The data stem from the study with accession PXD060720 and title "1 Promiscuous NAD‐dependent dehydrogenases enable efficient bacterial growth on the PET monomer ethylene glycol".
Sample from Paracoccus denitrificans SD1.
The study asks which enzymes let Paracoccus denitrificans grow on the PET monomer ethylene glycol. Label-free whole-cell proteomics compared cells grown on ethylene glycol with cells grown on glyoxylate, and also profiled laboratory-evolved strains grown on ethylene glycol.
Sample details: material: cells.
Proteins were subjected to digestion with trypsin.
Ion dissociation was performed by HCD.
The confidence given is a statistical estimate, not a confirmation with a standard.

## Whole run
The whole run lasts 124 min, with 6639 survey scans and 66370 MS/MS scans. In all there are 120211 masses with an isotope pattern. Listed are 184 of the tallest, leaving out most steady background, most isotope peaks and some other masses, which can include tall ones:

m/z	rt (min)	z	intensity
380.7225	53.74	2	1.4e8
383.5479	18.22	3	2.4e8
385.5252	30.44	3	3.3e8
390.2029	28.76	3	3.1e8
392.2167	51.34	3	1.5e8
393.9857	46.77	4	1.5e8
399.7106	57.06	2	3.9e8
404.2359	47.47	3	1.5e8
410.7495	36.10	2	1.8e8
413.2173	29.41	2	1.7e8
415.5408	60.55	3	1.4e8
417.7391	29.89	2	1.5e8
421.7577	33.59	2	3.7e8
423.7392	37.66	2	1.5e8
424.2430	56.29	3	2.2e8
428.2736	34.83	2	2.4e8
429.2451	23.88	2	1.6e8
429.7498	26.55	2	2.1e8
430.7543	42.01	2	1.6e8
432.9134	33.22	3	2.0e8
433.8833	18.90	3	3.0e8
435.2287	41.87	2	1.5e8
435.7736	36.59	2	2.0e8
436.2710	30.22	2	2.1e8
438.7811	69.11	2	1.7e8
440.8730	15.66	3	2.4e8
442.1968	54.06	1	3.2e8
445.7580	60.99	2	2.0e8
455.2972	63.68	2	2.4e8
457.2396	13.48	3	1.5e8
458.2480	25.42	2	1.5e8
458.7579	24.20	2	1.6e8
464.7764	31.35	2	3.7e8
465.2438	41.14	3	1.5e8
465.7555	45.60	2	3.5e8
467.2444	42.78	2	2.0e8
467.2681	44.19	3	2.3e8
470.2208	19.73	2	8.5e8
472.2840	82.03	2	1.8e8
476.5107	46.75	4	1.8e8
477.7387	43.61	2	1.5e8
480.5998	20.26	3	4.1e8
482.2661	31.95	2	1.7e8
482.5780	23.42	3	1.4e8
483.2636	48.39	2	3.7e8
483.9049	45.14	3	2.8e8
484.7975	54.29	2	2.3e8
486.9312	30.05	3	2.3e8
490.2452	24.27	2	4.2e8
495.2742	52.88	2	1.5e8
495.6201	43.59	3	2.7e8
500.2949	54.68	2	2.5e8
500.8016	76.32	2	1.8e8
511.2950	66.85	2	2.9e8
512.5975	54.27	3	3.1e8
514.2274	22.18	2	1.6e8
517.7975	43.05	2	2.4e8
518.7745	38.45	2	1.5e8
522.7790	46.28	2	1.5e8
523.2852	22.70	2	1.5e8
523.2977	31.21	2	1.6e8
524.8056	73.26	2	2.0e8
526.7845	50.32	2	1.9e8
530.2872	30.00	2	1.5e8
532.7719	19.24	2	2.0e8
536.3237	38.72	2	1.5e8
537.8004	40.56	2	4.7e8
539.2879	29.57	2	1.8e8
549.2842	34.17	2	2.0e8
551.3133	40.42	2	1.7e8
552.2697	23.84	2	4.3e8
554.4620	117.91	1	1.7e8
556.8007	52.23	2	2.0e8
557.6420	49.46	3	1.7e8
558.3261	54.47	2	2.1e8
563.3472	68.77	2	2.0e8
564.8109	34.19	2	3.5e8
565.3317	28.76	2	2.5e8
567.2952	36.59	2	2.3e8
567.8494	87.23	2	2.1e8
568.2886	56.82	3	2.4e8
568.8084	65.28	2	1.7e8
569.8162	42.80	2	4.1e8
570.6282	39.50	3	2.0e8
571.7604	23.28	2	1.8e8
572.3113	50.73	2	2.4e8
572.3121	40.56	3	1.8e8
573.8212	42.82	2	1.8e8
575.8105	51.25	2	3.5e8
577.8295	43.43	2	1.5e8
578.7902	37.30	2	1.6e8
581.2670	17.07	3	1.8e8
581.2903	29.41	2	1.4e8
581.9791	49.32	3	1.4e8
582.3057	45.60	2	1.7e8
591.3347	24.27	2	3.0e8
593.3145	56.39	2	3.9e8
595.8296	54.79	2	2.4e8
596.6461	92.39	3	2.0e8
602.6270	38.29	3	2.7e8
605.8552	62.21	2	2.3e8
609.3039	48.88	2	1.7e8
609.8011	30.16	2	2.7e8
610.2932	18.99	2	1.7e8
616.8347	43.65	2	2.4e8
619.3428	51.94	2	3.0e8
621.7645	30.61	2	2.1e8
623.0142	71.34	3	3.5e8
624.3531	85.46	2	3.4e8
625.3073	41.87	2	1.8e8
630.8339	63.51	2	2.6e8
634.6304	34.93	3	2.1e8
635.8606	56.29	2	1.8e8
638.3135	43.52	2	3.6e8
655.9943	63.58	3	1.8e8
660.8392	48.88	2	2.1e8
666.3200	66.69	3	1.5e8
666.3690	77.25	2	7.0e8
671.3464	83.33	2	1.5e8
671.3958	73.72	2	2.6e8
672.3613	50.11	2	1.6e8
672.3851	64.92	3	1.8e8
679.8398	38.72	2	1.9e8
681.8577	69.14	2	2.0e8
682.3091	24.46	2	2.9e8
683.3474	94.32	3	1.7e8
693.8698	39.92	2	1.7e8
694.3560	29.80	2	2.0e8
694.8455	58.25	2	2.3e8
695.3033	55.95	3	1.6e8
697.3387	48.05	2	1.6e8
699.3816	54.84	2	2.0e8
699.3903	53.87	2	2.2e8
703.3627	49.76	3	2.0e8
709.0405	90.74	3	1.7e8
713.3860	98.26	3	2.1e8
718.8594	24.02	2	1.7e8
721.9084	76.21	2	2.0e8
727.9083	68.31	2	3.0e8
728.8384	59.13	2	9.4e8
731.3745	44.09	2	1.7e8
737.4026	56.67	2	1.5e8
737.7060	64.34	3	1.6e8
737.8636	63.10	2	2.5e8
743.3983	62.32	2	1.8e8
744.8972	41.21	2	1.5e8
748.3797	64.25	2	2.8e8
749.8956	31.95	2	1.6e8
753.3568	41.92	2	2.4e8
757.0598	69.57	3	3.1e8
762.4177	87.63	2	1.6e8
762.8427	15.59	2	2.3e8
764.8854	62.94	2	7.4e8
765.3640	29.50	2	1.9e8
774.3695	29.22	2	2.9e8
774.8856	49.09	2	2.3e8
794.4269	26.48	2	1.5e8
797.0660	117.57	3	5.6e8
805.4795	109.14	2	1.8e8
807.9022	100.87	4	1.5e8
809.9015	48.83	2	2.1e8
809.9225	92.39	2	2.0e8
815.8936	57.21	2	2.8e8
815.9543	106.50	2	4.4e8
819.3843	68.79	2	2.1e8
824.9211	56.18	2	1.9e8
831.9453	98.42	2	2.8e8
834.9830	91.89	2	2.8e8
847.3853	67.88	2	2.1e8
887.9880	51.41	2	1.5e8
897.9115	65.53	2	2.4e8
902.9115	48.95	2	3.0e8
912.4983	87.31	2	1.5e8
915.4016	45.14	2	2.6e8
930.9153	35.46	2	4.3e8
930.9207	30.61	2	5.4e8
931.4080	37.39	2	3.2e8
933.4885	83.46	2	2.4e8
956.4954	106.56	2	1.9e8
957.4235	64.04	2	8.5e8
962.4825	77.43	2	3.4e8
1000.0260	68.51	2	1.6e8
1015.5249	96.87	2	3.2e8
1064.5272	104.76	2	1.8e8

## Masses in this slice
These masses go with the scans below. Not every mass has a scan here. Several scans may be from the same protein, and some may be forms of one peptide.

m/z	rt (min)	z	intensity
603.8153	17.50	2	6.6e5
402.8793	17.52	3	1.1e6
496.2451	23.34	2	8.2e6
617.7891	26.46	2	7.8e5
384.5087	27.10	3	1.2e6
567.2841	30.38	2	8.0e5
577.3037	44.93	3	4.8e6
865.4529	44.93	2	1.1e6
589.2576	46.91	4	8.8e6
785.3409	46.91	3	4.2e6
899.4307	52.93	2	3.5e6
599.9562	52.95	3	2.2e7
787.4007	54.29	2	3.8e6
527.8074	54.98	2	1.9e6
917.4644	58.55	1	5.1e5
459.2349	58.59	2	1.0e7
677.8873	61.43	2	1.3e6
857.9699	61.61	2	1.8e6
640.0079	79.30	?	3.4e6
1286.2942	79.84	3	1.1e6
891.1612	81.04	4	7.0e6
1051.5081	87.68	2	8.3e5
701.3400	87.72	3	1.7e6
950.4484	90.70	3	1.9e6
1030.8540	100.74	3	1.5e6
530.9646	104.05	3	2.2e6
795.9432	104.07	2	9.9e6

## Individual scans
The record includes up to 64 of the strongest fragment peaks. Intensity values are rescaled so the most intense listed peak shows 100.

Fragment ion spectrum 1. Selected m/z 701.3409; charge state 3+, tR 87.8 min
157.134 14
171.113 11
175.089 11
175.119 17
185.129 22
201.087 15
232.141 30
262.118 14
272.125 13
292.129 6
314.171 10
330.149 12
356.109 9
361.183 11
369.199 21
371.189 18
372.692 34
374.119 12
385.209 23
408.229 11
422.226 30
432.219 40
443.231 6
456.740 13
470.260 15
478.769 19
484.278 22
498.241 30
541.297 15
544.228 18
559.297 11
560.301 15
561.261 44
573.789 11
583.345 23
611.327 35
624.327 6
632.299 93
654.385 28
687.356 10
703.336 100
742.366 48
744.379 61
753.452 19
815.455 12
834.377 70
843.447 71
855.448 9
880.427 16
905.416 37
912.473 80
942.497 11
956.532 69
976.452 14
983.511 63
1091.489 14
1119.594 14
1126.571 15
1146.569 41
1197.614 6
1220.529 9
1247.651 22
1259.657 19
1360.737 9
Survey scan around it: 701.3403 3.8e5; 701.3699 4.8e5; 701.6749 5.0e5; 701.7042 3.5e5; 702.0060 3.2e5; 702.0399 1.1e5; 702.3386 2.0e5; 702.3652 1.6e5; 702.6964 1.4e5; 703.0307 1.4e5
Proposed sequence: IAEAVVAVEEDAAMAAEAEGR, secure
Source protein: Protein-L-isoaspartate O-methyltransferase (Pden_2726, A1B5L6)
Assignments: 175.119: y1 | 232.141: y2 | 361.183: y3 | 432.219: y4 | 561.261: y5 | 632.299: y6 | 703.336: y7 | 834.377: y8 | 905.416: y9 | 976.452: y10 | 1091.489: y11 | 1220.529: y12 | 185.129: b2 | 314.171: b3 | 385.209: b4 | 484.278: b5 | 583.345: b6 | 654.385: b7 | 753.452: b8 | 1126.571: b11 | 1197.614: b12 | 157.134: a2 | 171.113: int(AV) | 201.087: int(AE) | 272.125: int(AEA) | 356.109: int(EED-H2O) | 374.119: int(EED)

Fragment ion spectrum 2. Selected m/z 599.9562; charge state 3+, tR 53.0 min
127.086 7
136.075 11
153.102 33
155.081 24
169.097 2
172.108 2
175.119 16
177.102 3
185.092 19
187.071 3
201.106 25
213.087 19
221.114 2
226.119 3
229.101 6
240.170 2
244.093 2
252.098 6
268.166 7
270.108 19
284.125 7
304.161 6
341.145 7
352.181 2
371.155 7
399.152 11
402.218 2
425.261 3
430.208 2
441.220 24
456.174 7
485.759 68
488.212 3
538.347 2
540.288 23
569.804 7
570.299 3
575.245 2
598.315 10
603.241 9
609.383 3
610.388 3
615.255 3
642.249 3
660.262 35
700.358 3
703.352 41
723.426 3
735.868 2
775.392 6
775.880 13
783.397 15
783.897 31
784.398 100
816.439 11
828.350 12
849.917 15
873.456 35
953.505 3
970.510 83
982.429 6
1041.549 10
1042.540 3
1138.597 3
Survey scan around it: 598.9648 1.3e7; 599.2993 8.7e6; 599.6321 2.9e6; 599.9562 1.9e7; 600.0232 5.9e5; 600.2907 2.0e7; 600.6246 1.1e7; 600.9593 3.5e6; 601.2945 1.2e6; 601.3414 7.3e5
Proposed sequence: DPGEGFGPAPGLYVHER, secure
Source protein: Poly(R)-hydroxyalkanoic acid synthase, class I (Pden_0958, A1B0M5)
Assignments: 175.119: y1 | 304.161: y2 | 441.220: y3 | 221.114: y3 2+ | 540.288: y4 | 703.352: y5 | 352.181: y5 2+ | 816.439: y6 | 873.456: y7 | 970.510: y8 | 485.759: y8 2+ | 1041.549: y9 | 1138.597: y10 | 569.804: y10 2+ | 598.315: y11 2+ | 700.358: y13 2+ | 213.087: b2 | 270.108: b3 | 399.152: b4 | 456.174: b5 | 603.241: b6 | 660.262: b7 | 828.350: b9 | 982.429: b11 | 252.098: b3-H2O | 642.249: b7-H2O | 185.092: a2 | 371.155: a4 | 575.245: a6 | 127.086: int(PG-CO) | 155.081: int(PG) | 169.097: int(PA) | 187.071: int(GE) | 226.119: int(GPA) | 244.093: int(GEG) | 268.166: int(PGL) | 284.125: int(PGE) | 341.145: int(PGEG) | 488.212: int(PGEGF) | 136.075: imm. Y

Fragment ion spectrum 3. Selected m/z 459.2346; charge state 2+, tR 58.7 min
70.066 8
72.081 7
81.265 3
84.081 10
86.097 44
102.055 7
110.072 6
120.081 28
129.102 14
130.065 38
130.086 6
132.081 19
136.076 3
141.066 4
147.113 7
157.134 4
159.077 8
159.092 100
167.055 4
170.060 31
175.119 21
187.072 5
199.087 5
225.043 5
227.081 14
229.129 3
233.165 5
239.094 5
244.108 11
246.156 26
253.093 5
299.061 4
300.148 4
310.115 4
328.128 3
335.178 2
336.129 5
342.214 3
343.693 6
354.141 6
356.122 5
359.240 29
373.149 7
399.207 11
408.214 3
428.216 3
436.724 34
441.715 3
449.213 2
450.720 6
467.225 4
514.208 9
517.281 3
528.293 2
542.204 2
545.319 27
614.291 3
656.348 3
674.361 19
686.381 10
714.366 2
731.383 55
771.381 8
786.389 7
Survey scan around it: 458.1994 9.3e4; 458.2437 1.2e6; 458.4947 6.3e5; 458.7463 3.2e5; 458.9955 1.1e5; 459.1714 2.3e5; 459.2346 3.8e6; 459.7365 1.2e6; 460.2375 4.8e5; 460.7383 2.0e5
Proposed sequence: WGEWLAR, secure
Source protein: Poly(R)-hydroxyalkanoic acid synthase, class I (Pden_0958, A1B0M5)
Assignments: 175.119: y1 | 246.156: y2 | 359.240: y3 | 545.319: y4 | 674.361: y5 | 731.383: y6 | 244.108: b2 | 373.149: b3 | 229.129: y2-NH3 | 342.214: y3-NH3 | 528.293: y4-NH3 | 656.348: y5-H2O | 450.720: precursor-NH3 2+ | 159.077: int(GE-CO) | 187.072: int(GE) | 86.097: imm. L/I | 102.055: imm. E | 159.092: imm. W

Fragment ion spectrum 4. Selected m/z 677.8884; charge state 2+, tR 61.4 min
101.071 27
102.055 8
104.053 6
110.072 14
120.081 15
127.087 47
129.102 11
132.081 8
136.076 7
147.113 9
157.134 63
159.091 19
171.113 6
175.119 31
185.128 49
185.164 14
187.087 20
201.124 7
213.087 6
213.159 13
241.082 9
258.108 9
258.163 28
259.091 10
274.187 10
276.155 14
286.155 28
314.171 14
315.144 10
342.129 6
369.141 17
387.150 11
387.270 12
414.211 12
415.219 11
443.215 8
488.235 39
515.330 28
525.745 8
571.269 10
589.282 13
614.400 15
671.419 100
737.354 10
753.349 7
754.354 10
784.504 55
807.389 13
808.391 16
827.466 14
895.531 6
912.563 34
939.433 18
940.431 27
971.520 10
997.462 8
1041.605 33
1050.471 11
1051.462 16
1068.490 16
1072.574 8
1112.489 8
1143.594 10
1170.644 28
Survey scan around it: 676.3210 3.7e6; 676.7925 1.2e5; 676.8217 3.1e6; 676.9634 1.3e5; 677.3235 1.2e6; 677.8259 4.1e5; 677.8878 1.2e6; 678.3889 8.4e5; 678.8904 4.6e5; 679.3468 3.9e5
Proposed sequence: ALEEQLGVQLVR, secure
Source protein: Transcriptional regulator, LysR family (Pden_2859, A1B5Z9)
Assignments: 175.119: y1 | 274.187: y2 | 387.270: y3 | 515.330: y4 | 614.400: y5 | 671.419: y6 | 784.504: y7 | 912.563: y8 | 1041.605: y9 | 1170.644: y10 | 185.128: b2 | 314.171: b3 | 443.215: b4 | 571.269: b5 | 895.531: y8-NH3 | 157.134: a2 | 415.219: a4 | 171.113: int(LG) | 185.164: int(LV-CO) | 213.159: int(LV) | 241.082: int(EE-H2O) | 258.108: int(EQ) | 259.091: int(EE) | 369.141: int(EEQ-H2O) | 387.150: int(EEQ) | 101.071: imm. Q | 102.055: imm. E
Probably co-isolated: VWQMAFTPDEK (2+), giving 147.113: y1 | 276.155: y2 | 286.155: b2 | 414.211: b3 | 488.235: y4 | 589.282: y5 | 807.389: y7

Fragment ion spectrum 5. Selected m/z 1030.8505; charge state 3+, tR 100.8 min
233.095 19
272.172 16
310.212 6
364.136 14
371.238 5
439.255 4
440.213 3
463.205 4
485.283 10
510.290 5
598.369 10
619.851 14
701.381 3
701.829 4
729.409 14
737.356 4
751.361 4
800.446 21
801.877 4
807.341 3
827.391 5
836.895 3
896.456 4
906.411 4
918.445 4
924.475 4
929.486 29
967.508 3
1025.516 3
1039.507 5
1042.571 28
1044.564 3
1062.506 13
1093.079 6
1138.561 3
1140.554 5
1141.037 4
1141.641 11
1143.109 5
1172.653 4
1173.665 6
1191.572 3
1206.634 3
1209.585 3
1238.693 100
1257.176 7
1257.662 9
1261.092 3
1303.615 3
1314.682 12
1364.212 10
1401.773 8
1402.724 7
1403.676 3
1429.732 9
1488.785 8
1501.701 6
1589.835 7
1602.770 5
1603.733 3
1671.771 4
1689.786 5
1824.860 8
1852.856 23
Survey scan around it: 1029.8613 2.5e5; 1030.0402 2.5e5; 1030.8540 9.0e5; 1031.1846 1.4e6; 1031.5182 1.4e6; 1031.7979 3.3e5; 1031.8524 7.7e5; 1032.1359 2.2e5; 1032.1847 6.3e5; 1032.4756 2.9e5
Proposed sequence: TMMVDTQVRPNEVTSYPVIEAMLNVPR, secure
Source protein: Protein-L-isoaspartate O-methyltransferase (Pden_2726, A1B5L6)
Assignments: 272.172: y2 | 371.238: y3 | 485.283: y4 | 598.369: y5 | 729.409: y6 | 800.446: y7 | 929.486: y8 | 1042.571: y9 | 1141.641: y10 | 1238.693: y11 | 619.851: y11 2+ | 1401.773: y12 | 701.381: y12 2+ | 1488.785: y13 | 1589.835: y14 | 1093.079: y19 2+ | 1206.634: y21 2+ | 1257.176: y22 2+ | 1314.682: y23 2+ | 1364.212: y24 2+ | 1429.732: y25 2+ | 233.095: b2 | 364.136: b3 | 463.205: b4 | 807.341: b7 | 906.411: b8 | 1062.506: b9 | 701.829: b12 2+ | 1501.701: b13 | 751.361: b13 2+ | 1602.770: b14 | 801.877: b14 2+ | 1689.786: b15 | 1852.856: b16 | 1671.771: b15-H2O | 836.895: b15-NH3 2+ | 1824.860: a16 | 310.212: int(PVI) | 439.255: int(PVIE) | 440.213: int(PNEV) | 510.290: int(PVIEA)

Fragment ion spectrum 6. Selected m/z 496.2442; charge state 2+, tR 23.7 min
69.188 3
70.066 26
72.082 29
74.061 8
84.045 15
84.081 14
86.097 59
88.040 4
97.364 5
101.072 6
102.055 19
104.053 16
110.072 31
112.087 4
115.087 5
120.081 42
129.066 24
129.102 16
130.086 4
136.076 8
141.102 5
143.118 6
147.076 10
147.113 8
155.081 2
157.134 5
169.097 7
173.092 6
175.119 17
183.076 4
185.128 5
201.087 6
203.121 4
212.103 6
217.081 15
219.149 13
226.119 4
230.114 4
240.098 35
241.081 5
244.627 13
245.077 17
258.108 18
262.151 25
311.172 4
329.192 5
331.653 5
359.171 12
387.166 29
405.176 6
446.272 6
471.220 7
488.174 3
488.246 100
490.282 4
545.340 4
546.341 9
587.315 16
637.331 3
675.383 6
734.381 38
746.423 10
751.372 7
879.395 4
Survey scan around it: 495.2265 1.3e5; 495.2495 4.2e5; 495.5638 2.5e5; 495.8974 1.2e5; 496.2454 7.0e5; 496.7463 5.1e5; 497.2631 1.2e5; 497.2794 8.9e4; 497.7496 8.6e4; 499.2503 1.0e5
Proposed sequence: EQFVPESR, secure
Source protein: Protein-L-isoaspartate O-methyltransferase (Pden_2726, A1B5L6)
Assignments: 175.119: y1 | 262.151: y2 | 488.246: y4 | 244.627: y4 2+ | 587.315: y5 | 734.381: y6 | 258.108: b2 | 405.176: b3 | 471.220: y4-NH3 | 240.098: b2-H2O | 241.081: b2-NH3 | 387.166: b3-H2O | 102.055: a1 | 230.114: a2 | 217.081: int(ES) | 70.066: imm. P | 72.082: imm. V | 84.045: imm. E-H2O | 101.072: imm. Q | 112.087: imm. R-NH3 | 120.081: imm. F

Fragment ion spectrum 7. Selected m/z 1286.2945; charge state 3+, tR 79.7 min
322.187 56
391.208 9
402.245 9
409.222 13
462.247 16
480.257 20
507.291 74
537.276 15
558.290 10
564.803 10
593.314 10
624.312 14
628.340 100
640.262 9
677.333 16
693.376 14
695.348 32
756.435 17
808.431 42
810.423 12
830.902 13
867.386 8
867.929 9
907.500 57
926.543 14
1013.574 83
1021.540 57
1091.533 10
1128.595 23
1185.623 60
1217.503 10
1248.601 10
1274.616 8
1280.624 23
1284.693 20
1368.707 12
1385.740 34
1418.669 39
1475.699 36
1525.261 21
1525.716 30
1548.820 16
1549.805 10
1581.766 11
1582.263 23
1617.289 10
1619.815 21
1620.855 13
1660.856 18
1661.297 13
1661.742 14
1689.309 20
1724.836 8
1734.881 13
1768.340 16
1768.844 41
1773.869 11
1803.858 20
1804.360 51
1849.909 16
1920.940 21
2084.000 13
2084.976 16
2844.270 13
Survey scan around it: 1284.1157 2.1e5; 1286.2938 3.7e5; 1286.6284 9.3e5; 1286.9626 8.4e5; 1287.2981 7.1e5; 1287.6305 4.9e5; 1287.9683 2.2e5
Proposed sequence: no reliable match

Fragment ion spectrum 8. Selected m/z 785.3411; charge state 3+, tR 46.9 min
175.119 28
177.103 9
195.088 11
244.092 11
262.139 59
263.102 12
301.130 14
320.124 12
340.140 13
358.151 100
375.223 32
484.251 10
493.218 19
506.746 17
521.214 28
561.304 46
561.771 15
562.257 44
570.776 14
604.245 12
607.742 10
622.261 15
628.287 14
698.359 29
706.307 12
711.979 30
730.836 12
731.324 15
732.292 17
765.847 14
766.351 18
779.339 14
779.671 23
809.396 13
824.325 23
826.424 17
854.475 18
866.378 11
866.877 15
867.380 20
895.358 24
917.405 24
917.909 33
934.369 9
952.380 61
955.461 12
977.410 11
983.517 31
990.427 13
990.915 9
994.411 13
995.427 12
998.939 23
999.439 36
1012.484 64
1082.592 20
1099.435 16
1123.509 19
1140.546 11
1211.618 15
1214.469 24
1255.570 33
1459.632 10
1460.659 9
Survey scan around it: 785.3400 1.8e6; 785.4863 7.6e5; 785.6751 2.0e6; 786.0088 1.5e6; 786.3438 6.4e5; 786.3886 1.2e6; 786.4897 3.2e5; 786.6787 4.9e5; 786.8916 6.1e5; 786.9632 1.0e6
Proposed sequence: YGHYTSDAGFDQGEQHWLDK, secure
Source protein: Poly(R)-hydroxyalkanoic acid synthase, class I (Pden_0958, A1B0M5)
Assignments: 262.139: y2 | 375.223: y3 | 561.304: y4 | 698.359: y5 | 826.424: y6 | 955.461: y7 | 1012.484: y8 | 506.746: y8 2+ | 1140.546: y9 | 570.776: y9 2+ | 1255.570: y10 | 628.287: y10 2+ | 765.847: y13 2+ | 866.877: y15 2+ | 917.405: y16 2+ | 998.939: y17 2+ | 711.979: y18 3+ | 358.151: b3 | 521.214: b4 | 622.261: b5 | 824.325: b7 | 895.358: b8 | 952.380: b9 | 1099.435: b10 | 1214.469: b11 | 607.742: b11 2+ | 809.396: y6-NH3 | 1123.509: y9-NH3 | 561.771: y9-H2O 2+ | 562.257: y9-NH3 2+ | 990.427: y17-NH3 2+ | 340.140: b3-H2O | 604.245: b5-H2O | 934.369: b9-H2O | 493.218: a4 | 779.339: precursor-H2O 3+ | 779.671: precursor-NH3 3+ | 195.088: int(GH) | 244.092: int(DQ) | 263.102: int(FD) | 301.130: int(HY) | 320.124: int(GFD) | 766.351: y13 2+ M+1 | 867.380: y15 2+ M+1 | 917.909: y16 2+ M+1 | 999.439: y17 2+ M+1

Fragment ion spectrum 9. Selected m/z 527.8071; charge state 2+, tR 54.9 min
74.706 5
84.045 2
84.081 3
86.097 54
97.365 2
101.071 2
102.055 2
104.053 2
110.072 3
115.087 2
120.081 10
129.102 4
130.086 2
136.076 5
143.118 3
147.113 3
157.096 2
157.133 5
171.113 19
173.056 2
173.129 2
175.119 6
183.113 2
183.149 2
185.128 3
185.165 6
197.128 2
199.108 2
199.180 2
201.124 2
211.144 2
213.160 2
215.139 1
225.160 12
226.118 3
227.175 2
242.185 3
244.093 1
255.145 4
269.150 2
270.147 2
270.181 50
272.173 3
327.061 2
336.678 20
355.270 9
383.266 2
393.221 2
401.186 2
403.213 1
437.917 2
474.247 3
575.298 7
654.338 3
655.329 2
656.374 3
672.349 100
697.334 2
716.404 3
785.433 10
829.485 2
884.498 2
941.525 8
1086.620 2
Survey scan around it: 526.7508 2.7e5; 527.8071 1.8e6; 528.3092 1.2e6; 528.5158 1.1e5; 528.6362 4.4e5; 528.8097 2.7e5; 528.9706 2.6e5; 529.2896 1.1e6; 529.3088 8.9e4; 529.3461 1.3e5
Proposed sequence: IGVIPTAMPR, secure
Source protein: Transcriptional regulator, LysR family (Pden_2859, A1B5Z9)
Assignments: 175.119: y1 | 272.173: y2 | 403.213: y3 | 474.247: y4 | 575.298: y5 | 672.349: y6 | 336.678: y6 2+ | 785.433: y7 | 393.221: y7 2+ | 884.498: y8 | 941.525: y9 | 171.113: b2 | 270.181: b3 | 383.266: b4 | 255.145: y2-NH3 | 654.338: y6-H2O | 655.329: y6-NH3 | 143.118: a2 | 242.185: a3 | 355.270: a4 | 129.102: int(GV-CO) | 157.096: int(GV) | 183.149: int(IP-CO) | 185.165: int(VI-CO) | 199.108: int(PT) | 211.144: int(IP) | 213.160: int(VI) | 270.147: int(PTA) | 401.186: int(PTAM) | 86.097: imm. L/I | 104.053: imm. M

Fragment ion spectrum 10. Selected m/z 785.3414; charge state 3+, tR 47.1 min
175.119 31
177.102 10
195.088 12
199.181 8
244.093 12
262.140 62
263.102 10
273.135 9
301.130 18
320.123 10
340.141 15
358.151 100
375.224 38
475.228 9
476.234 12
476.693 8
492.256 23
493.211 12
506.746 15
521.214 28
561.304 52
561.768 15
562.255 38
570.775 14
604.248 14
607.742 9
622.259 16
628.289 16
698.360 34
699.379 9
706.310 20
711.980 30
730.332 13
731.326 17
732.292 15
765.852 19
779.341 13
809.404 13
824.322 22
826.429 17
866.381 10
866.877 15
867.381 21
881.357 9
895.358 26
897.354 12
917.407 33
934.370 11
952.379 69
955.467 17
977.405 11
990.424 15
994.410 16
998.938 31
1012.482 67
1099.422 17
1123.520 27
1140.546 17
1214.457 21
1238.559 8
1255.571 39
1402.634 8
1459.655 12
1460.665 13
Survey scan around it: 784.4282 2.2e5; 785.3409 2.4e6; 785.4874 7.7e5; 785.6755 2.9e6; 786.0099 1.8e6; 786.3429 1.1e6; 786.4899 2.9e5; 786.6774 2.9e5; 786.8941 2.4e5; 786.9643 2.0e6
The same precursor as scan 8 and at about the same time. Shared peaks include scan 8's y9 2+, y10, y10 2+, y13 2+, y15 2+, y16 2+, y17 2+ and y18 3+.
Proposed sequence: YGHYTSDAGFDQGEQHWLDK, secure
Source protein: Poly(R)-hydroxyalkanoic acid synthase, class I (Pden_0958, A1B0M5)
Assignments: 262.140: y2 | 375.224: y3 | 561.304: y4 | 698.360: y5 | 826.429: y6 | 955.467: y7 | 1012.482: y8 | 506.746: y8 2+ | 1140.546: y9 | 570.775: y9 2+ | 1255.571: y10 | 628.289: y10 2+ | 1402.634: y11 | 1459.655: y12 | 730.332: y12 2+ | 765.852: y13 2+ | 866.877: y15 2+ | 917.407: y16 2+ | 998.938: y17 2+ | 711.980: y18 3+ | 358.151: b3 | 521.214: b4 | 622.259: b5 | 824.322: b7 | 895.358: b8 | 952.379: b9 | 476.693: b9 2+ | 607.742: b11 2+ | 897.354: b16 2+ | 1123.520: y9-NH3 | 561.768: y9-H2O 2+ | 562.255: y9-NH3 2+ | 990.424: y17-NH3 2+ | 340.141: b3-H2O | 604.248: b5-H2O | 934.370: b9-H2O | 779.341: precursor-H2O 3+ | 195.088: int(GH) | 244.093: int(DQ) | 263.102: int(FD) | 273.135: int(HY-CO) | 301.130: int(HY) | 320.123: int(GFD) | 867.381: y15 2+ M+1 | 1460.665: y12 M+1

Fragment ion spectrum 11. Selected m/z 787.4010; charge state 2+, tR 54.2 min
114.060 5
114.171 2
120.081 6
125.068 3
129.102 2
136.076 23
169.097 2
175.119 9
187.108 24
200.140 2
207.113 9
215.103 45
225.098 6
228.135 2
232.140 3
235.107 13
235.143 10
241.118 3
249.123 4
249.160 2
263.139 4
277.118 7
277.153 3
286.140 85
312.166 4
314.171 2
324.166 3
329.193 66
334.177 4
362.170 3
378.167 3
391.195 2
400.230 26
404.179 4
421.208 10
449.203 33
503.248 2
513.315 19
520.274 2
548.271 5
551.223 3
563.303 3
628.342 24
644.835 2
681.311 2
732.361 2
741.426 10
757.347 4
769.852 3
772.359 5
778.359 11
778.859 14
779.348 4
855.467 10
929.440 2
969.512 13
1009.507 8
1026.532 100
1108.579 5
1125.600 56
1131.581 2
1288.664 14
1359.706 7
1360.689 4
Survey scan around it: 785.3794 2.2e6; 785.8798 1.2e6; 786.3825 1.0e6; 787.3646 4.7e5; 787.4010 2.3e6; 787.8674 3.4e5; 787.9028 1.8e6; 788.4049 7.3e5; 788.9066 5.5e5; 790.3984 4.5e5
Proposed sequence: DVAYVGNNIDLAPGR, secure
Source protein: Protein-L-isoaspartate O-methyltransferase (Pden_2726, A1B5L6)
Assignments: 175.119: y1 | 232.140: y2 | 329.193: y3 | 400.230: y4 | 513.315: y5 | 628.342: y6 | 741.426: y7 | 855.467: y8 | 969.512: y9 | 1026.532: y10 | 1125.600: y11 | 563.303: y11 2+ | 1288.664: y12 | 644.835: y12 2+ | 1359.706: y13 | 215.103: b2 | 286.140: b3 | 449.203: b4 | 548.271: b5 | 312.166: y3-NH3 | 1009.507: y10-NH3 | 1108.579: y11-NH3 | 929.440: b9-NH3 | 187.108: a2 | 421.208: a4 | 520.274: a5 | 169.097: int(AP) | 200.140: int(NI-CO) | 207.113: int(AY-CO) | 228.135: int(NI) | 235.107: int(AY) | 235.143: int(YV-CO) | 263.139: int(YV) | 334.177: int(VAY) | 391.195: int(AYVG) | 136.076: imm. Y

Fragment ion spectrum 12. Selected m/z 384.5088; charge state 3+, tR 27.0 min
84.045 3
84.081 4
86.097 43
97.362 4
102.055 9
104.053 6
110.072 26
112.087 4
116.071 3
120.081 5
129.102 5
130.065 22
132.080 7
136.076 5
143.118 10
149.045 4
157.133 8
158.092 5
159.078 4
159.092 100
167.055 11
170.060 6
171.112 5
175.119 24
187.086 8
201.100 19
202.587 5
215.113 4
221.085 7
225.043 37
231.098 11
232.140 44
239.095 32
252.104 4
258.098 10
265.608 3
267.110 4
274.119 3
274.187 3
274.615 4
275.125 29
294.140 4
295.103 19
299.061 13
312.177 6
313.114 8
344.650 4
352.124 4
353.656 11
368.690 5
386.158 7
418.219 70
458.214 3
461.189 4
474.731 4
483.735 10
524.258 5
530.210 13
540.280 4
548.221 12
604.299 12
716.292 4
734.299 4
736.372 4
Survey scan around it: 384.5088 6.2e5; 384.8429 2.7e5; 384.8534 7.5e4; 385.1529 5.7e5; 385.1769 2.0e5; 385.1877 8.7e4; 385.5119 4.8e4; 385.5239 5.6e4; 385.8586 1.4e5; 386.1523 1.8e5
Proposed sequence: HHEGSWWGR, secure
Source protein: Poly(R)-hydroxyalkanoic acid synthase, class I (Pden_0958, A1B0M5)
Assignments: 175.119: y1 | 232.140: y2 | 418.219: y3 | 604.299: y4 | 275.125: b2 | 202.587: b3 2+ | 461.189: b4 | 231.098: b4 2+ | 548.221: b5 | 274.615: b5 2+ | 734.299: b6 | 158.092: y1-NH3 | 215.113: y2-NH3 | 201.100: y3-NH3 2+ | 294.140: y4-NH3 2+ | 386.158: b3-H2O | 530.210: b5-H2O | 265.608: b5-H2O 2+ | 716.292: b6-H2O | 267.110: int(HE) | 274.119: int(SW) | 84.045: imm. E-H2O | 102.055: imm. E | 110.072: imm. H | 112.087: imm. R-NH3 | 159.092: imm. W

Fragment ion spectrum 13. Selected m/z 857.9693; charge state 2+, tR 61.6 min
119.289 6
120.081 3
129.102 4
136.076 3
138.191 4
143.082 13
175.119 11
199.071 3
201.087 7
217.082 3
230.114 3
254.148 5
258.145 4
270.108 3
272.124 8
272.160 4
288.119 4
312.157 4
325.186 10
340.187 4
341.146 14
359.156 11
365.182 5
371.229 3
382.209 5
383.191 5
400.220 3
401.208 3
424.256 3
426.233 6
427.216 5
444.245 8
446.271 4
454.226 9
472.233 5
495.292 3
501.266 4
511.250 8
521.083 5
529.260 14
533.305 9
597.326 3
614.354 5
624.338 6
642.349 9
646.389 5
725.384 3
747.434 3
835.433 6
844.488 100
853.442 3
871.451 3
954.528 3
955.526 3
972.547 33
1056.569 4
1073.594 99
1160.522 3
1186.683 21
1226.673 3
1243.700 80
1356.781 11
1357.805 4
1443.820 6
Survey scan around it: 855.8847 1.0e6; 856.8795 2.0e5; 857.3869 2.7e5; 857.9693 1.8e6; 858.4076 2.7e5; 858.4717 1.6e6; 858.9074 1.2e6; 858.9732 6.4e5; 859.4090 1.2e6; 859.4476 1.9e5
Proposed sequence: AAESLGITQPTLSSAIR, secure
Source protein: Transcriptional regulator, LysR family (Pden_2859, A1B5Z9)
Assignments: 175.119: y1 | 446.271: y4 | 533.305: y5 | 646.389: y6 | 747.434: y7 | 844.488: y8 | 972.547: y9 | 1073.594: y10 | 1186.683: y11 | 1243.700: y12 | 1356.781: y13 | 1443.820: y14 | 143.082: b2 | 272.124: b3 | 359.156: b4 | 529.260: b6 | 642.349: b7 | 871.451: b9 | 954.528: y9-H2O | 955.526: y9-NH3 | 1056.569: y10-NH3 | 1226.673: y12-NH3 | 341.146: b4-H2O | 454.226: b5-H2O | 511.250: b6-H2O | 624.338: b7-H2O | 725.384: b8-H2O | 853.442: b9-H2O | 501.266: a6 | 614.354: a7 | 199.071: int(ES-H2O) | 201.087: int(AE) | 217.082: int(ES) | 230.114: int(TQ) | 254.148: int(GIT-H2O) | 258.145: int(SLG) | 270.108: int(AES-H2O) | 272.160: int(GIT) | 288.119: int(AES) | 371.229: int(SLGI) | 400.220: int(GITQ)

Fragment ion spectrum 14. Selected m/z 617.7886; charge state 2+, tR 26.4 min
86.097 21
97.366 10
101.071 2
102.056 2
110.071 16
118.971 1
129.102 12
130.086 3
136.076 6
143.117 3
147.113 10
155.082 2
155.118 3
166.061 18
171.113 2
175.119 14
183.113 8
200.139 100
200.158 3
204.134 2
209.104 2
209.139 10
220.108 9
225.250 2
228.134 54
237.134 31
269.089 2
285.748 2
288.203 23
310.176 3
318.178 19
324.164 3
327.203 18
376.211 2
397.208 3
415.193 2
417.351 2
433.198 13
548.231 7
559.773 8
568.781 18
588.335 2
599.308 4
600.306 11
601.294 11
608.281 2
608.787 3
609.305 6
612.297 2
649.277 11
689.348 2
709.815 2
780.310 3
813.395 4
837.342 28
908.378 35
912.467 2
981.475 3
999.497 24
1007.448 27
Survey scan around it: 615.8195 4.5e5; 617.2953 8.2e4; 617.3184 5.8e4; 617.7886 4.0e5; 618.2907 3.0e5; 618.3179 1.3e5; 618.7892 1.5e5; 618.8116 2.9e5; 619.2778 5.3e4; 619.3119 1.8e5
Proposed sequence: NIVAGMTDDGGGK, secure
Source protein: DUF2147 domain-containing protein (Pden_1885, A1B386)
Assignments: 147.113: y1 | 204.134: y2 | 318.178: y4 | 548.231: y6 | 649.277: y7 | 837.342: y9 | 908.378: y10 | 1007.448: y11 | 228.134: b2 | 327.203: b3 | 129.102: y1-H2O | 130.086: y1-NH3 | 415.193: y5-H2O | 310.176: b3-NH3 | 200.139: a2 | 608.787: precursor-H2O 2+ | 143.117: int(VA-CO) | 171.113: int(VA) | 86.097: imm. L/I

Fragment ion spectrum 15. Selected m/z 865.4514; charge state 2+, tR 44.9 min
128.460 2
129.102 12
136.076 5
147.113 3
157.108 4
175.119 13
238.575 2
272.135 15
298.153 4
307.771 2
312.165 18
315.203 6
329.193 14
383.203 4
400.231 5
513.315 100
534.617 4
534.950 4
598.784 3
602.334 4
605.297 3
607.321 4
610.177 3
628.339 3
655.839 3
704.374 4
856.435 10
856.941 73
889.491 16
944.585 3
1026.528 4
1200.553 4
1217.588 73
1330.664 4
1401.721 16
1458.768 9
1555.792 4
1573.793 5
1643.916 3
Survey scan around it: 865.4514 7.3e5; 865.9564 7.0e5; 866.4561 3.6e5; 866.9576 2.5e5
Relative to scan 11, the neutral mass is about 156.10 Da heavier. Recurring here: scan 11's y1, y3, y4, y5, y6 and y10. Shifted by that mass: scan 11's b4 to 605.297 (b5 here), b5 to 704.374 (b6 here).
Proposed sequence: RDVAYVGNNIDLAPGR, secure
Source protein: Protein-L-isoaspartate O-methyltransferase (Pden_2726, A1B5L6)
Assignments: 175.119: y1 | 329.193: y3 | 400.231: y4 | 513.315: y5 | 628.339: y6 | 1026.528: y10 | 1458.768: y14 | 1573.793: y15 | 272.135: b2 | 605.297: b5 | 704.374: b6 | 1217.588: b11 | 1330.664: b12 | 1401.721: b13 | 1555.792: b15 | 157.108: y1-H2O | 312.165: y3-NH3 | 383.203: y4-NH3 | 1200.553: b11-NH3 | 856.941: precursor-NH3 2+ | 136.076: imm. Y

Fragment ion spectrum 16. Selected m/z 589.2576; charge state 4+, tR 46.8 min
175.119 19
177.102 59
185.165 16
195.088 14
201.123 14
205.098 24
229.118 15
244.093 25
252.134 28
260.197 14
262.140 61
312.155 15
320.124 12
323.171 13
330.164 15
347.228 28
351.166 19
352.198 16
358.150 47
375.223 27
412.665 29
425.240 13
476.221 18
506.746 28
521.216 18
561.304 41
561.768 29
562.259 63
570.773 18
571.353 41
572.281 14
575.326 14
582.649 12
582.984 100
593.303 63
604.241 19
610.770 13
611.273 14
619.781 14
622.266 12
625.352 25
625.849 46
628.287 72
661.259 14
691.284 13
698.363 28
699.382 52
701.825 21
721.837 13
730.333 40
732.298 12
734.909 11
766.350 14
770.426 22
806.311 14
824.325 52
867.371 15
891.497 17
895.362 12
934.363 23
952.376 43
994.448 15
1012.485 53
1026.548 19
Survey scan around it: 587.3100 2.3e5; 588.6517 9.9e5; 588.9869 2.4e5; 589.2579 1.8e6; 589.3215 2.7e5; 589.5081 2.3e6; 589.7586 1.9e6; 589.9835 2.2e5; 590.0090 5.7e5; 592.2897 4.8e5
The same neutral mass as scan 8, in a different charge state and at about the same time. Recurring here: that scan's y2, y3, y4, y5, y8, y8 2+, y9 2+ and y10 2+.
Proposed sequence: YGHYTSDAGFDQGEQHWLDK, secure
Source protein: Poly(R)-hydroxyalkanoic acid synthase, class I (Pden_0958, A1B0M5)
Assignments: 262.140: y2 | 375.223: y3 | 561.304: y4 | 698.363: y5 | 1012.485: y8 | 506.746: y8 2+ | 570.773: y9 2+ | 628.287: y10 2+ | 701.825: y11 2+ | 730.333: y12 2+ | 358.150: b3 | 521.216: b4 | 622.266: b5 | 824.325: b7 | 412.665: b7 2+ | 895.362: b8 | 952.376: b9 | 561.768: y9-H2O 2+ | 562.259: y9-NH3 2+ | 619.781: y10-NH3 2+ | 691.284: b6-H2O | 806.311: b7-H2O | 934.363: b9-H2O | 177.102: int(GF-CO) | 195.088: int(GH) | 201.123: int(LD-CO) | 205.098: int(GF) | 229.118: int(LD) | 244.093: int(DQ) | 320.124: int(GFD)

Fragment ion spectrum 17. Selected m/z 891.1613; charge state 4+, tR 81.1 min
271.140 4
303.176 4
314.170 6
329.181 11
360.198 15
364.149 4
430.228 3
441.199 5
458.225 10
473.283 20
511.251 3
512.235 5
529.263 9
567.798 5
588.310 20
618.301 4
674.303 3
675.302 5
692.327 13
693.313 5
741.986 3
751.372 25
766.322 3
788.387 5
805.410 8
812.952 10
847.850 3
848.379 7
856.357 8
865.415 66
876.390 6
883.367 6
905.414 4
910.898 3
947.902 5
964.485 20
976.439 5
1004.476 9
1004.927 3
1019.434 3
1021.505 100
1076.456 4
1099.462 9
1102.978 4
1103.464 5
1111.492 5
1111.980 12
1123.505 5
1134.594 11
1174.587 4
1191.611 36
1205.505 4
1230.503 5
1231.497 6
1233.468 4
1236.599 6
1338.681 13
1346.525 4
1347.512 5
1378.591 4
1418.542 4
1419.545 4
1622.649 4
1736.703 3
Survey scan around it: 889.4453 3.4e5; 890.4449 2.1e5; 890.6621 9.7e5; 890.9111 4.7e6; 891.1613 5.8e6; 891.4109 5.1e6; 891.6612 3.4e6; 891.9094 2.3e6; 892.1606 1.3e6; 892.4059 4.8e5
Proposed sequence: no peptide assigned
Several fragments fit a peptide of similar m/z: TNLEAYIANNDRDSNETDNAFGIGVNYDLGGAR (4+), giving 303.176: y3 | 329.181: b3 | 360.198: y4 | 458.225: b4 | 473.283: y5 | 529.263: b5 | 588.310: y6 | 692.327: b6 | 751.372: y7 | 805.410: b7 | 865.415: y8 | 964.485: y9 | 1021.505: y10 | 1134.594: y11 | 1191.611: y12 | 1338.681: y13

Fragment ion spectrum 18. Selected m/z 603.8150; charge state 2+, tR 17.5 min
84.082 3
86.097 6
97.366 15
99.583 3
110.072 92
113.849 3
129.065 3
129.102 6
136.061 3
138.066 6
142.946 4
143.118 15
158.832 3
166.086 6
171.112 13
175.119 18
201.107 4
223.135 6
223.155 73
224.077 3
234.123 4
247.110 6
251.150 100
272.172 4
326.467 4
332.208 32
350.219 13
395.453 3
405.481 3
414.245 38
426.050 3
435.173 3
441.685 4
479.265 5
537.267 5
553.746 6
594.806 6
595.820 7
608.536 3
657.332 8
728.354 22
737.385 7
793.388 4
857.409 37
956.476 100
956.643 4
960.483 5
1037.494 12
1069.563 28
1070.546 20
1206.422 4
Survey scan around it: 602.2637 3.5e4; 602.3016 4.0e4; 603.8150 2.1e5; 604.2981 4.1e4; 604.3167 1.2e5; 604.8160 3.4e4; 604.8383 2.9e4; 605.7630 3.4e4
Proposed sequence: HLVEAGADAAPR, secure
Source protein: Transcriptional regulator, LysR family (Pden_2859, A1B5Z9)
Assignments: 175.119: y1 | 272.172: y2 | 414.245: y4 | 657.332: y7 | 857.409: y9 | 956.476: y10 | 1069.563: y11 | 251.150: b2 | 350.219: b3 | 479.265: b4 | 793.388: b8 | 332.208: b3-H2O | 223.155: a2 | 594.806: precursor-H2O 2+ | 129.065: int(AG) | 86.097: imm. L/I | 110.072: imm. H

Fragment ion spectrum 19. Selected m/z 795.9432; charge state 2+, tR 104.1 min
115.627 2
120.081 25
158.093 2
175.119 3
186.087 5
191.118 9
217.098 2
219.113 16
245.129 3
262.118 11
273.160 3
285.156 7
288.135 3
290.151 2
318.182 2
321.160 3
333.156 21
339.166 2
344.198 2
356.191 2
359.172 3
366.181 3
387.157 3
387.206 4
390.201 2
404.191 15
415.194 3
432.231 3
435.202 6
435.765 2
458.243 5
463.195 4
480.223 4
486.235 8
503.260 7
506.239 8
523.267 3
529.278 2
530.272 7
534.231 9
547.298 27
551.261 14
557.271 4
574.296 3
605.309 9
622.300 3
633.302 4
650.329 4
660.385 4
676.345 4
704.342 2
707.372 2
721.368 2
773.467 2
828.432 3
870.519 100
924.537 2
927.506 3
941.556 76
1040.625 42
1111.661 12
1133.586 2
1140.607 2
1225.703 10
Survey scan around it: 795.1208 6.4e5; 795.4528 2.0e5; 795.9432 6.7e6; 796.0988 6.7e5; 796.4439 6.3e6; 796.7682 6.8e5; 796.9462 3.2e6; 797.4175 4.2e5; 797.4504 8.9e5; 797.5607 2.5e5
Proposed sequence: FAFNAVAPLLPGFAR, secure
Source protein: Protein-L-isoaspartate O-methyltransferase (Pden_2726, A1B5L6)
Assignments: 175.119: y1 | 547.298: y5 | 660.385: y6 | 773.467: y7 | 870.519: y8 | 435.765: y8 2+ | 941.556: y9 | 1040.625: y10 | 1111.661: y11 | 1225.703: y12 | 219.113: b2 | 366.181: b3 | 480.223: b4 | 551.261: b5 | 650.329: b6 | 721.368: b7 | 158.093: y1-NH3 | 530.272: y5-NH3 | 924.537: y9-NH3 | 463.195: b4-NH3 | 534.231: b5-NH3 | 633.302: b6-NH3 | 704.342: b7-NH3 | 191.118: a2 | 523.267: a5 | 186.087: int(NA) | 262.118: int(FN) | 285.156: int(NAV) | 333.156: int(AFN) | 356.191: int(NAVA) | 404.191: int(AFNA) | 120.081: imm. F

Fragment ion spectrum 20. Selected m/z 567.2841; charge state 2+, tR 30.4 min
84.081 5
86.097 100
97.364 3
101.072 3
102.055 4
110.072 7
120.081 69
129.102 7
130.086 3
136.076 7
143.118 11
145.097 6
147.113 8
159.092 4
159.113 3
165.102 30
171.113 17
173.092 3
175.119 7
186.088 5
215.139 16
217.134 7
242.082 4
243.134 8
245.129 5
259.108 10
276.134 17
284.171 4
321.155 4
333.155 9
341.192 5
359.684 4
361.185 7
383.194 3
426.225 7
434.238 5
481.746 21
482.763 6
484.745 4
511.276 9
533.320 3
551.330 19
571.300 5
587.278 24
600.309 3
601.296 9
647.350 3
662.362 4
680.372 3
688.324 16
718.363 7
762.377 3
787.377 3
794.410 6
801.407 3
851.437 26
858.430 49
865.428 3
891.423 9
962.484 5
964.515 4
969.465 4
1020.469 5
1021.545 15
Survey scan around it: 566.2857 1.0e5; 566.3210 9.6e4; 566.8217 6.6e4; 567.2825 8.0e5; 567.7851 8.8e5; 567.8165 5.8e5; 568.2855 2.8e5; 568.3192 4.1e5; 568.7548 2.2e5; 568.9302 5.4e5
Proposed sequence: FQGLTPEGER, secure
Source protein: Transcriptional regulator, LysR family (Pden_2859, A1B5Z9)
Assignments: 175.119: y1 | 361.185: y3 | 587.278: y5 | 688.324: y6 | 801.407: y7 | 858.430: y8 | 276.134: b2 | 333.155: b3 | 969.465: y9-NH3 | 484.745: y9-H2O 2+ | 259.108: b2-NH3 | 143.118: int(GL-CO) | 171.113: int(GL) | 186.088: int(QG) | 215.139: int(LT) | 86.097: imm. L/I | 101.072: imm. Q | 102.055: imm. E | 120.081: imm. F

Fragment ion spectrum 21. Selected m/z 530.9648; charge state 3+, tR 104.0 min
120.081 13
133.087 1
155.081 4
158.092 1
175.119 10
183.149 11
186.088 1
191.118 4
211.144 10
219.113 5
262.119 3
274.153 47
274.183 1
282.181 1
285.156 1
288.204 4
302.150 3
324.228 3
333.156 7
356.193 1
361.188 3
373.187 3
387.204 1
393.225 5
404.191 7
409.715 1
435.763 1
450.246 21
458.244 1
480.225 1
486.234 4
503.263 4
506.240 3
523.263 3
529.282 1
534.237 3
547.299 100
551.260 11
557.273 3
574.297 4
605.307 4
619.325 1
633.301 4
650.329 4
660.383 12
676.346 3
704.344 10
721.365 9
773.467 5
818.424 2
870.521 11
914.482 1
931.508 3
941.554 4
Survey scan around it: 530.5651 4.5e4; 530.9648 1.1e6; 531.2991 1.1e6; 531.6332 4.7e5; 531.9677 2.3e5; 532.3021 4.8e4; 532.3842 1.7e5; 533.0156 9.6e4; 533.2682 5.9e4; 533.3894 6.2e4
The same neutral mass as scan 19, in a different charge state and at about the same time. Shared peaks include that scan's b7, y1, y5, y6, y7, y8, y8 2+ and y9.
Proposed sequence: FAFNAVAPLLPGFAR, secure
Source protein: Protein-L-isoaspartate O-methyltransferase (Pden_2726, A1B5L6)
Assignments: 175.119: y1 | 393.225: y3 | 450.246: y4 | 547.299: y5 | 274.153: y5 2+ | 660.383: y6 | 773.467: y7 | 870.521: y8 | 435.763: y8 2+ | 941.554: y9 | 219.113: b2 | 480.225: b4 | 551.260: b5 | 650.329: b6 | 721.365: b7 | 818.424: b8 | 931.508: b9 | 158.092: y1-NH3 | 534.237: b5-NH3 | 633.301: b6-NH3 | 704.344: b7-NH3 | 914.482: b9-NH3 | 191.118: a2 | 523.263: a5 | 155.081: int(PG) | 183.149: int(PL-CO) | 186.088: int(NA) | 211.144: int(PL) | 262.119: int(FN) | 282.181: int(APL) | 285.156: int(NAV) | 302.150: int(PGF) | 324.228: int(PLL) | 333.156: int(AFN) | 356.193: int(NAVA) | 373.187: int(PGFA) | 404.191: int(AFNA) | 120.081: imm. F

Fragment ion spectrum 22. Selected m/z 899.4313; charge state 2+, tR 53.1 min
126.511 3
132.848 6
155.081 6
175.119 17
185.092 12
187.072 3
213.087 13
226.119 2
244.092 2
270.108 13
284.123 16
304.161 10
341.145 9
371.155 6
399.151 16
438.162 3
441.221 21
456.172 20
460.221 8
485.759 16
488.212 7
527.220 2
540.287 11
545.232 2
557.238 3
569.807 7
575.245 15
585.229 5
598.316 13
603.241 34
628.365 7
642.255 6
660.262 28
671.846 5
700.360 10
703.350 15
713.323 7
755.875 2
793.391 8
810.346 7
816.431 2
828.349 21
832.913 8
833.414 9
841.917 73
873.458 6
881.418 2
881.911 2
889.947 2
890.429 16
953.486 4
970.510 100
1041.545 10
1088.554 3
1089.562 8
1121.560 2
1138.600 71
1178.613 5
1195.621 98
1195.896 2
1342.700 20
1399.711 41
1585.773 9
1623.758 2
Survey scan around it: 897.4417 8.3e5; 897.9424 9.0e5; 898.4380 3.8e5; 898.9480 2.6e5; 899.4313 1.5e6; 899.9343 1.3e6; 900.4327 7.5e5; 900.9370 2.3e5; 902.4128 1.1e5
The same neutral mass as scan 2, at another charge and at about the same time. Recurring here: scan 2's y7, y8, y8 2+, y9, y10, y10 2+, y11 2+ and y13 2+.
Proposed sequence: DPGEGFGPAPGLYVHER, secure
Source protein: Poly(R)-hydroxyalkanoic acid synthase, class I (Pden_0958, A1B0M5)
Assignments: 175.119: y1 | 304.161: y2 | 441.221: y3 | 540.287: y4 | 703.350: y5 | 816.431: y6 | 873.458: y7 | 970.510: y8 | 485.759: y8 2+ | 1041.545: y9 | 1138.600: y10 | 569.807: y10 2+ | 1195.621: y11 | 598.316: y11 2+ | 1342.700: y12 | 671.846: y12 2+ | 1399.711: y13 | 700.360: y13 2+ | 1585.773: y15 | 793.391: y15 2+ | 841.917: y16 2+ | 213.087: b2 | 270.108: b3 | 399.151: b4 | 456.172: b5 | 603.241: b6 | 660.262: b7 | 828.349: b9 | 953.486: y8-NH3 | 755.875: y14-H2O 2+ | 832.913: y16-H2O 2+ | 438.162: b5-H2O | 585.229: b6-H2O | 642.255: b7-H2O | 810.346: b9-H2O | 185.092: a2 | 371.155: a4 | 575.245: a6 | 890.429: precursor-H2O 2+ | 155.081: int(PG) | 187.072: int(GE) | 226.119: int(GPA) | 244.092: int(GEG) | 284.123: int(PGE) | 341.145: int(PGEG) | 488.212: int(PGEGF) | 545.232: int(PGEGFG) | 833.414: y16-H2O 2+ M+1

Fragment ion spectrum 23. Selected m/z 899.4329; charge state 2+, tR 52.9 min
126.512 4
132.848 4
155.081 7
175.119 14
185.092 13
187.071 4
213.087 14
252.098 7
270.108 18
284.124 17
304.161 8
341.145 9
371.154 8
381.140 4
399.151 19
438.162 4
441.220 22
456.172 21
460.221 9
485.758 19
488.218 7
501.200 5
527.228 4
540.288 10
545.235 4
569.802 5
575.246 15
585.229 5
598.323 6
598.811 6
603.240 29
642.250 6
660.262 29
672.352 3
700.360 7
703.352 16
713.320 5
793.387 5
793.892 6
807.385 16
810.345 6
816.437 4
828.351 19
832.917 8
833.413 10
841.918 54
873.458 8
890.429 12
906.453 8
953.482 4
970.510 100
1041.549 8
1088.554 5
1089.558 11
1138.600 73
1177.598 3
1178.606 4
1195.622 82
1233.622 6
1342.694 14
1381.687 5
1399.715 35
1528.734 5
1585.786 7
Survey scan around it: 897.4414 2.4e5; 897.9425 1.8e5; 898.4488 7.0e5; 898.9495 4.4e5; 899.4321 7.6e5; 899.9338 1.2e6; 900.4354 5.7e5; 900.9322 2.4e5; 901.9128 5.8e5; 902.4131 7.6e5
Same precursor as scan 22 and at about the same time. Shared peaks include that scan's y10 2+, y11, y12, y13, y13 2+, y15, y15 2+ and y16 2+.
Proposed sequence: DPGEGFGPAPGLYVHER, secure
Source protein: Poly(R)-hydroxyalkanoic acid synthase, class I (Pden_0958, A1B0M5)
Assignments: 175.119: y1 | 304.161: y2 | 441.220: y3 | 540.288: y4 | 703.352: y5 | 816.437: y6 | 873.458: y7 | 970.510: y8 | 485.758: y8 2+ | 1041.549: y9 | 1138.600: y10 | 569.802: y10 2+ | 1195.622: y11 | 1342.694: y12 | 1399.715: y13 | 700.360: y13 2+ | 1585.786: y15 | 793.387: y15 2+ | 841.918: y16 2+ | 213.087: b2 | 270.108: b3 | 399.151: b4 | 456.172: b5 | 603.240: b6 | 660.262: b7 | 828.351: b9 | 953.482: y8-NH3 | 832.917: y16-H2O 2+ | 252.098: b3-H2O | 381.140: b4-H2O | 438.162: b5-H2O | 585.229: b6-H2O | 642.250: b7-H2O | 810.345: b9-H2O | 185.092: a2 | 371.154: a4 | 575.246: a6 | 890.429: precursor-H2O 2+ | 155.081: int(PG) | 187.071: int(GE) | 284.124: int(PGE) | 341.145: int(PGEG) | 545.235: int(PGEGFG) | 793.892: y15 2+ M+1 | 833.413: y16-H2O 2+ M+1

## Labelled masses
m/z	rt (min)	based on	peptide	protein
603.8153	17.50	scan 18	HLVEAGADAAPR	Transcriptional regulator, LysR family (A1B5Z9)
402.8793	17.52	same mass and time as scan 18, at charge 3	HLVEAGADAAPR	Transcriptional regulator, LysR family (A1B5Z9)
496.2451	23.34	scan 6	EQFVPESR	Protein-L-isoaspartate O-methyltransferase (A1B5L6)
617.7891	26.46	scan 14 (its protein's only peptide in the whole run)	NIVAGMTDDGGGK	DUF2147 domain-containing protein (A1B386) (rests on one peptide)
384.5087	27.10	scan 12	HHEGSWWGR	Poly(R)-hydroxyalkanoic acid synthase, class I (A1B0M5)
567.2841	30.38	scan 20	FQGLTPEGER	Transcriptional regulator, LysR family (A1B5Z9)
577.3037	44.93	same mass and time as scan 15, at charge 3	RDVAYVGNNIDLAPGR	Protein-L-isoaspartate O-methyltransferase (A1B5L6)
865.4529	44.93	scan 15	RDVAYVGNNIDLAPGR	Protein-L-isoaspartate O-methyltransferase (A1B5L6)
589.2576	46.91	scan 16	YGHYTSDAGFDQGEQHWLDK	Poly(R)-hydroxyalkanoic acid synthase, class I (A1B0M5)
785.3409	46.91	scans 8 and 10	YGHYTSDAGFDQGEQHWLDK	Poly(R)-hydroxyalkanoic acid synthase, class I (A1B0M5)
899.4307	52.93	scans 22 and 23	DPGEGFGPAPGLYVHER	Poly(R)-hydroxyalkanoic acid synthase, class I (A1B0M5)
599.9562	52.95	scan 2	DPGEGFGPAPGLYVHER	Poly(R)-hydroxyalkanoic acid synthase, class I (A1B0M5)
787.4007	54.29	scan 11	DVAYVGNNIDLAPGR	Protein-L-isoaspartate O-methyltransferase (A1B5L6)
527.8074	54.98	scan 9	IGVIPTAMPR	Transcriptional regulator, LysR family (A1B5Z9)
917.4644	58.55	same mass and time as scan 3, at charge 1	WGEWLAR	Poly(R)-hydroxyalkanoic acid synthase, class I (A1B0M5)
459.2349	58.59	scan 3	WGEWLAR	Poly(R)-hydroxyalkanoic acid synthase, class I (A1B0M5)
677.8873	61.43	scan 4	ALEEQLGVQLVR	Transcriptional regulator, LysR family (A1B5Z9)
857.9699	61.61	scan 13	AAESLGITQPTLSSAIR	Transcriptional regulator, LysR family (A1B5Z9)
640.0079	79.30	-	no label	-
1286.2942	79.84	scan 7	no label	-
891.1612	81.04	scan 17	no label	-
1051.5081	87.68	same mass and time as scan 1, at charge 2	IAEAVVAVEEDAAMAAEAEGR	Protein-L-isoaspartate O-methyltransferase (A1B5L6)
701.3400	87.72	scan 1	IAEAVVAVEEDAAMAAEAEGR	Protein-L-isoaspartate O-methyltransferase (A1B5L6)
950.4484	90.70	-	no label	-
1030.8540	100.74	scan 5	TMMVDTQVRPNEVTSYPVIEAMLNVPR	Protein-L-isoaspartate O-methyltransferase (A1B5L6)
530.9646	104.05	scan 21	FAFNAVAPLLPGFAR	Protein-L-isoaspartate O-methyltransferase (A1B5L6)
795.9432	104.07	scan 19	FAFNAVAPLLPGFAR	Protein-L-isoaspartate O-methyltransferase (A1B5L6)

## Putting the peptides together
- Scans 1, 5, 6, 11, 15, 19 and 21: 6 peptides of Protein-L-isoaspartate O-methyltransferase (Pden_2726, A1B5L6). These scans cover residues 9-59, 99-119 and 197-211 of its 217 residues.
- Scans 2, 3, 8, 10, 12, 16, 22 and 23: 4 peptides of Poly(R)-hydroxyalkanoic acid synthase, class I (Pden_0958, A1B0M5). These scans cover residues 709-728, 731-746 and 756-772 of its 773 residues.
- Scans 4, 9, 13, 18 and 20: 5 peptides of Transcriptional regulator, LysR family (Pden_2859, A1B5Z9). These scans cover residues 20-48, 53-62, 94-103 and 202-213 of its 290 residues.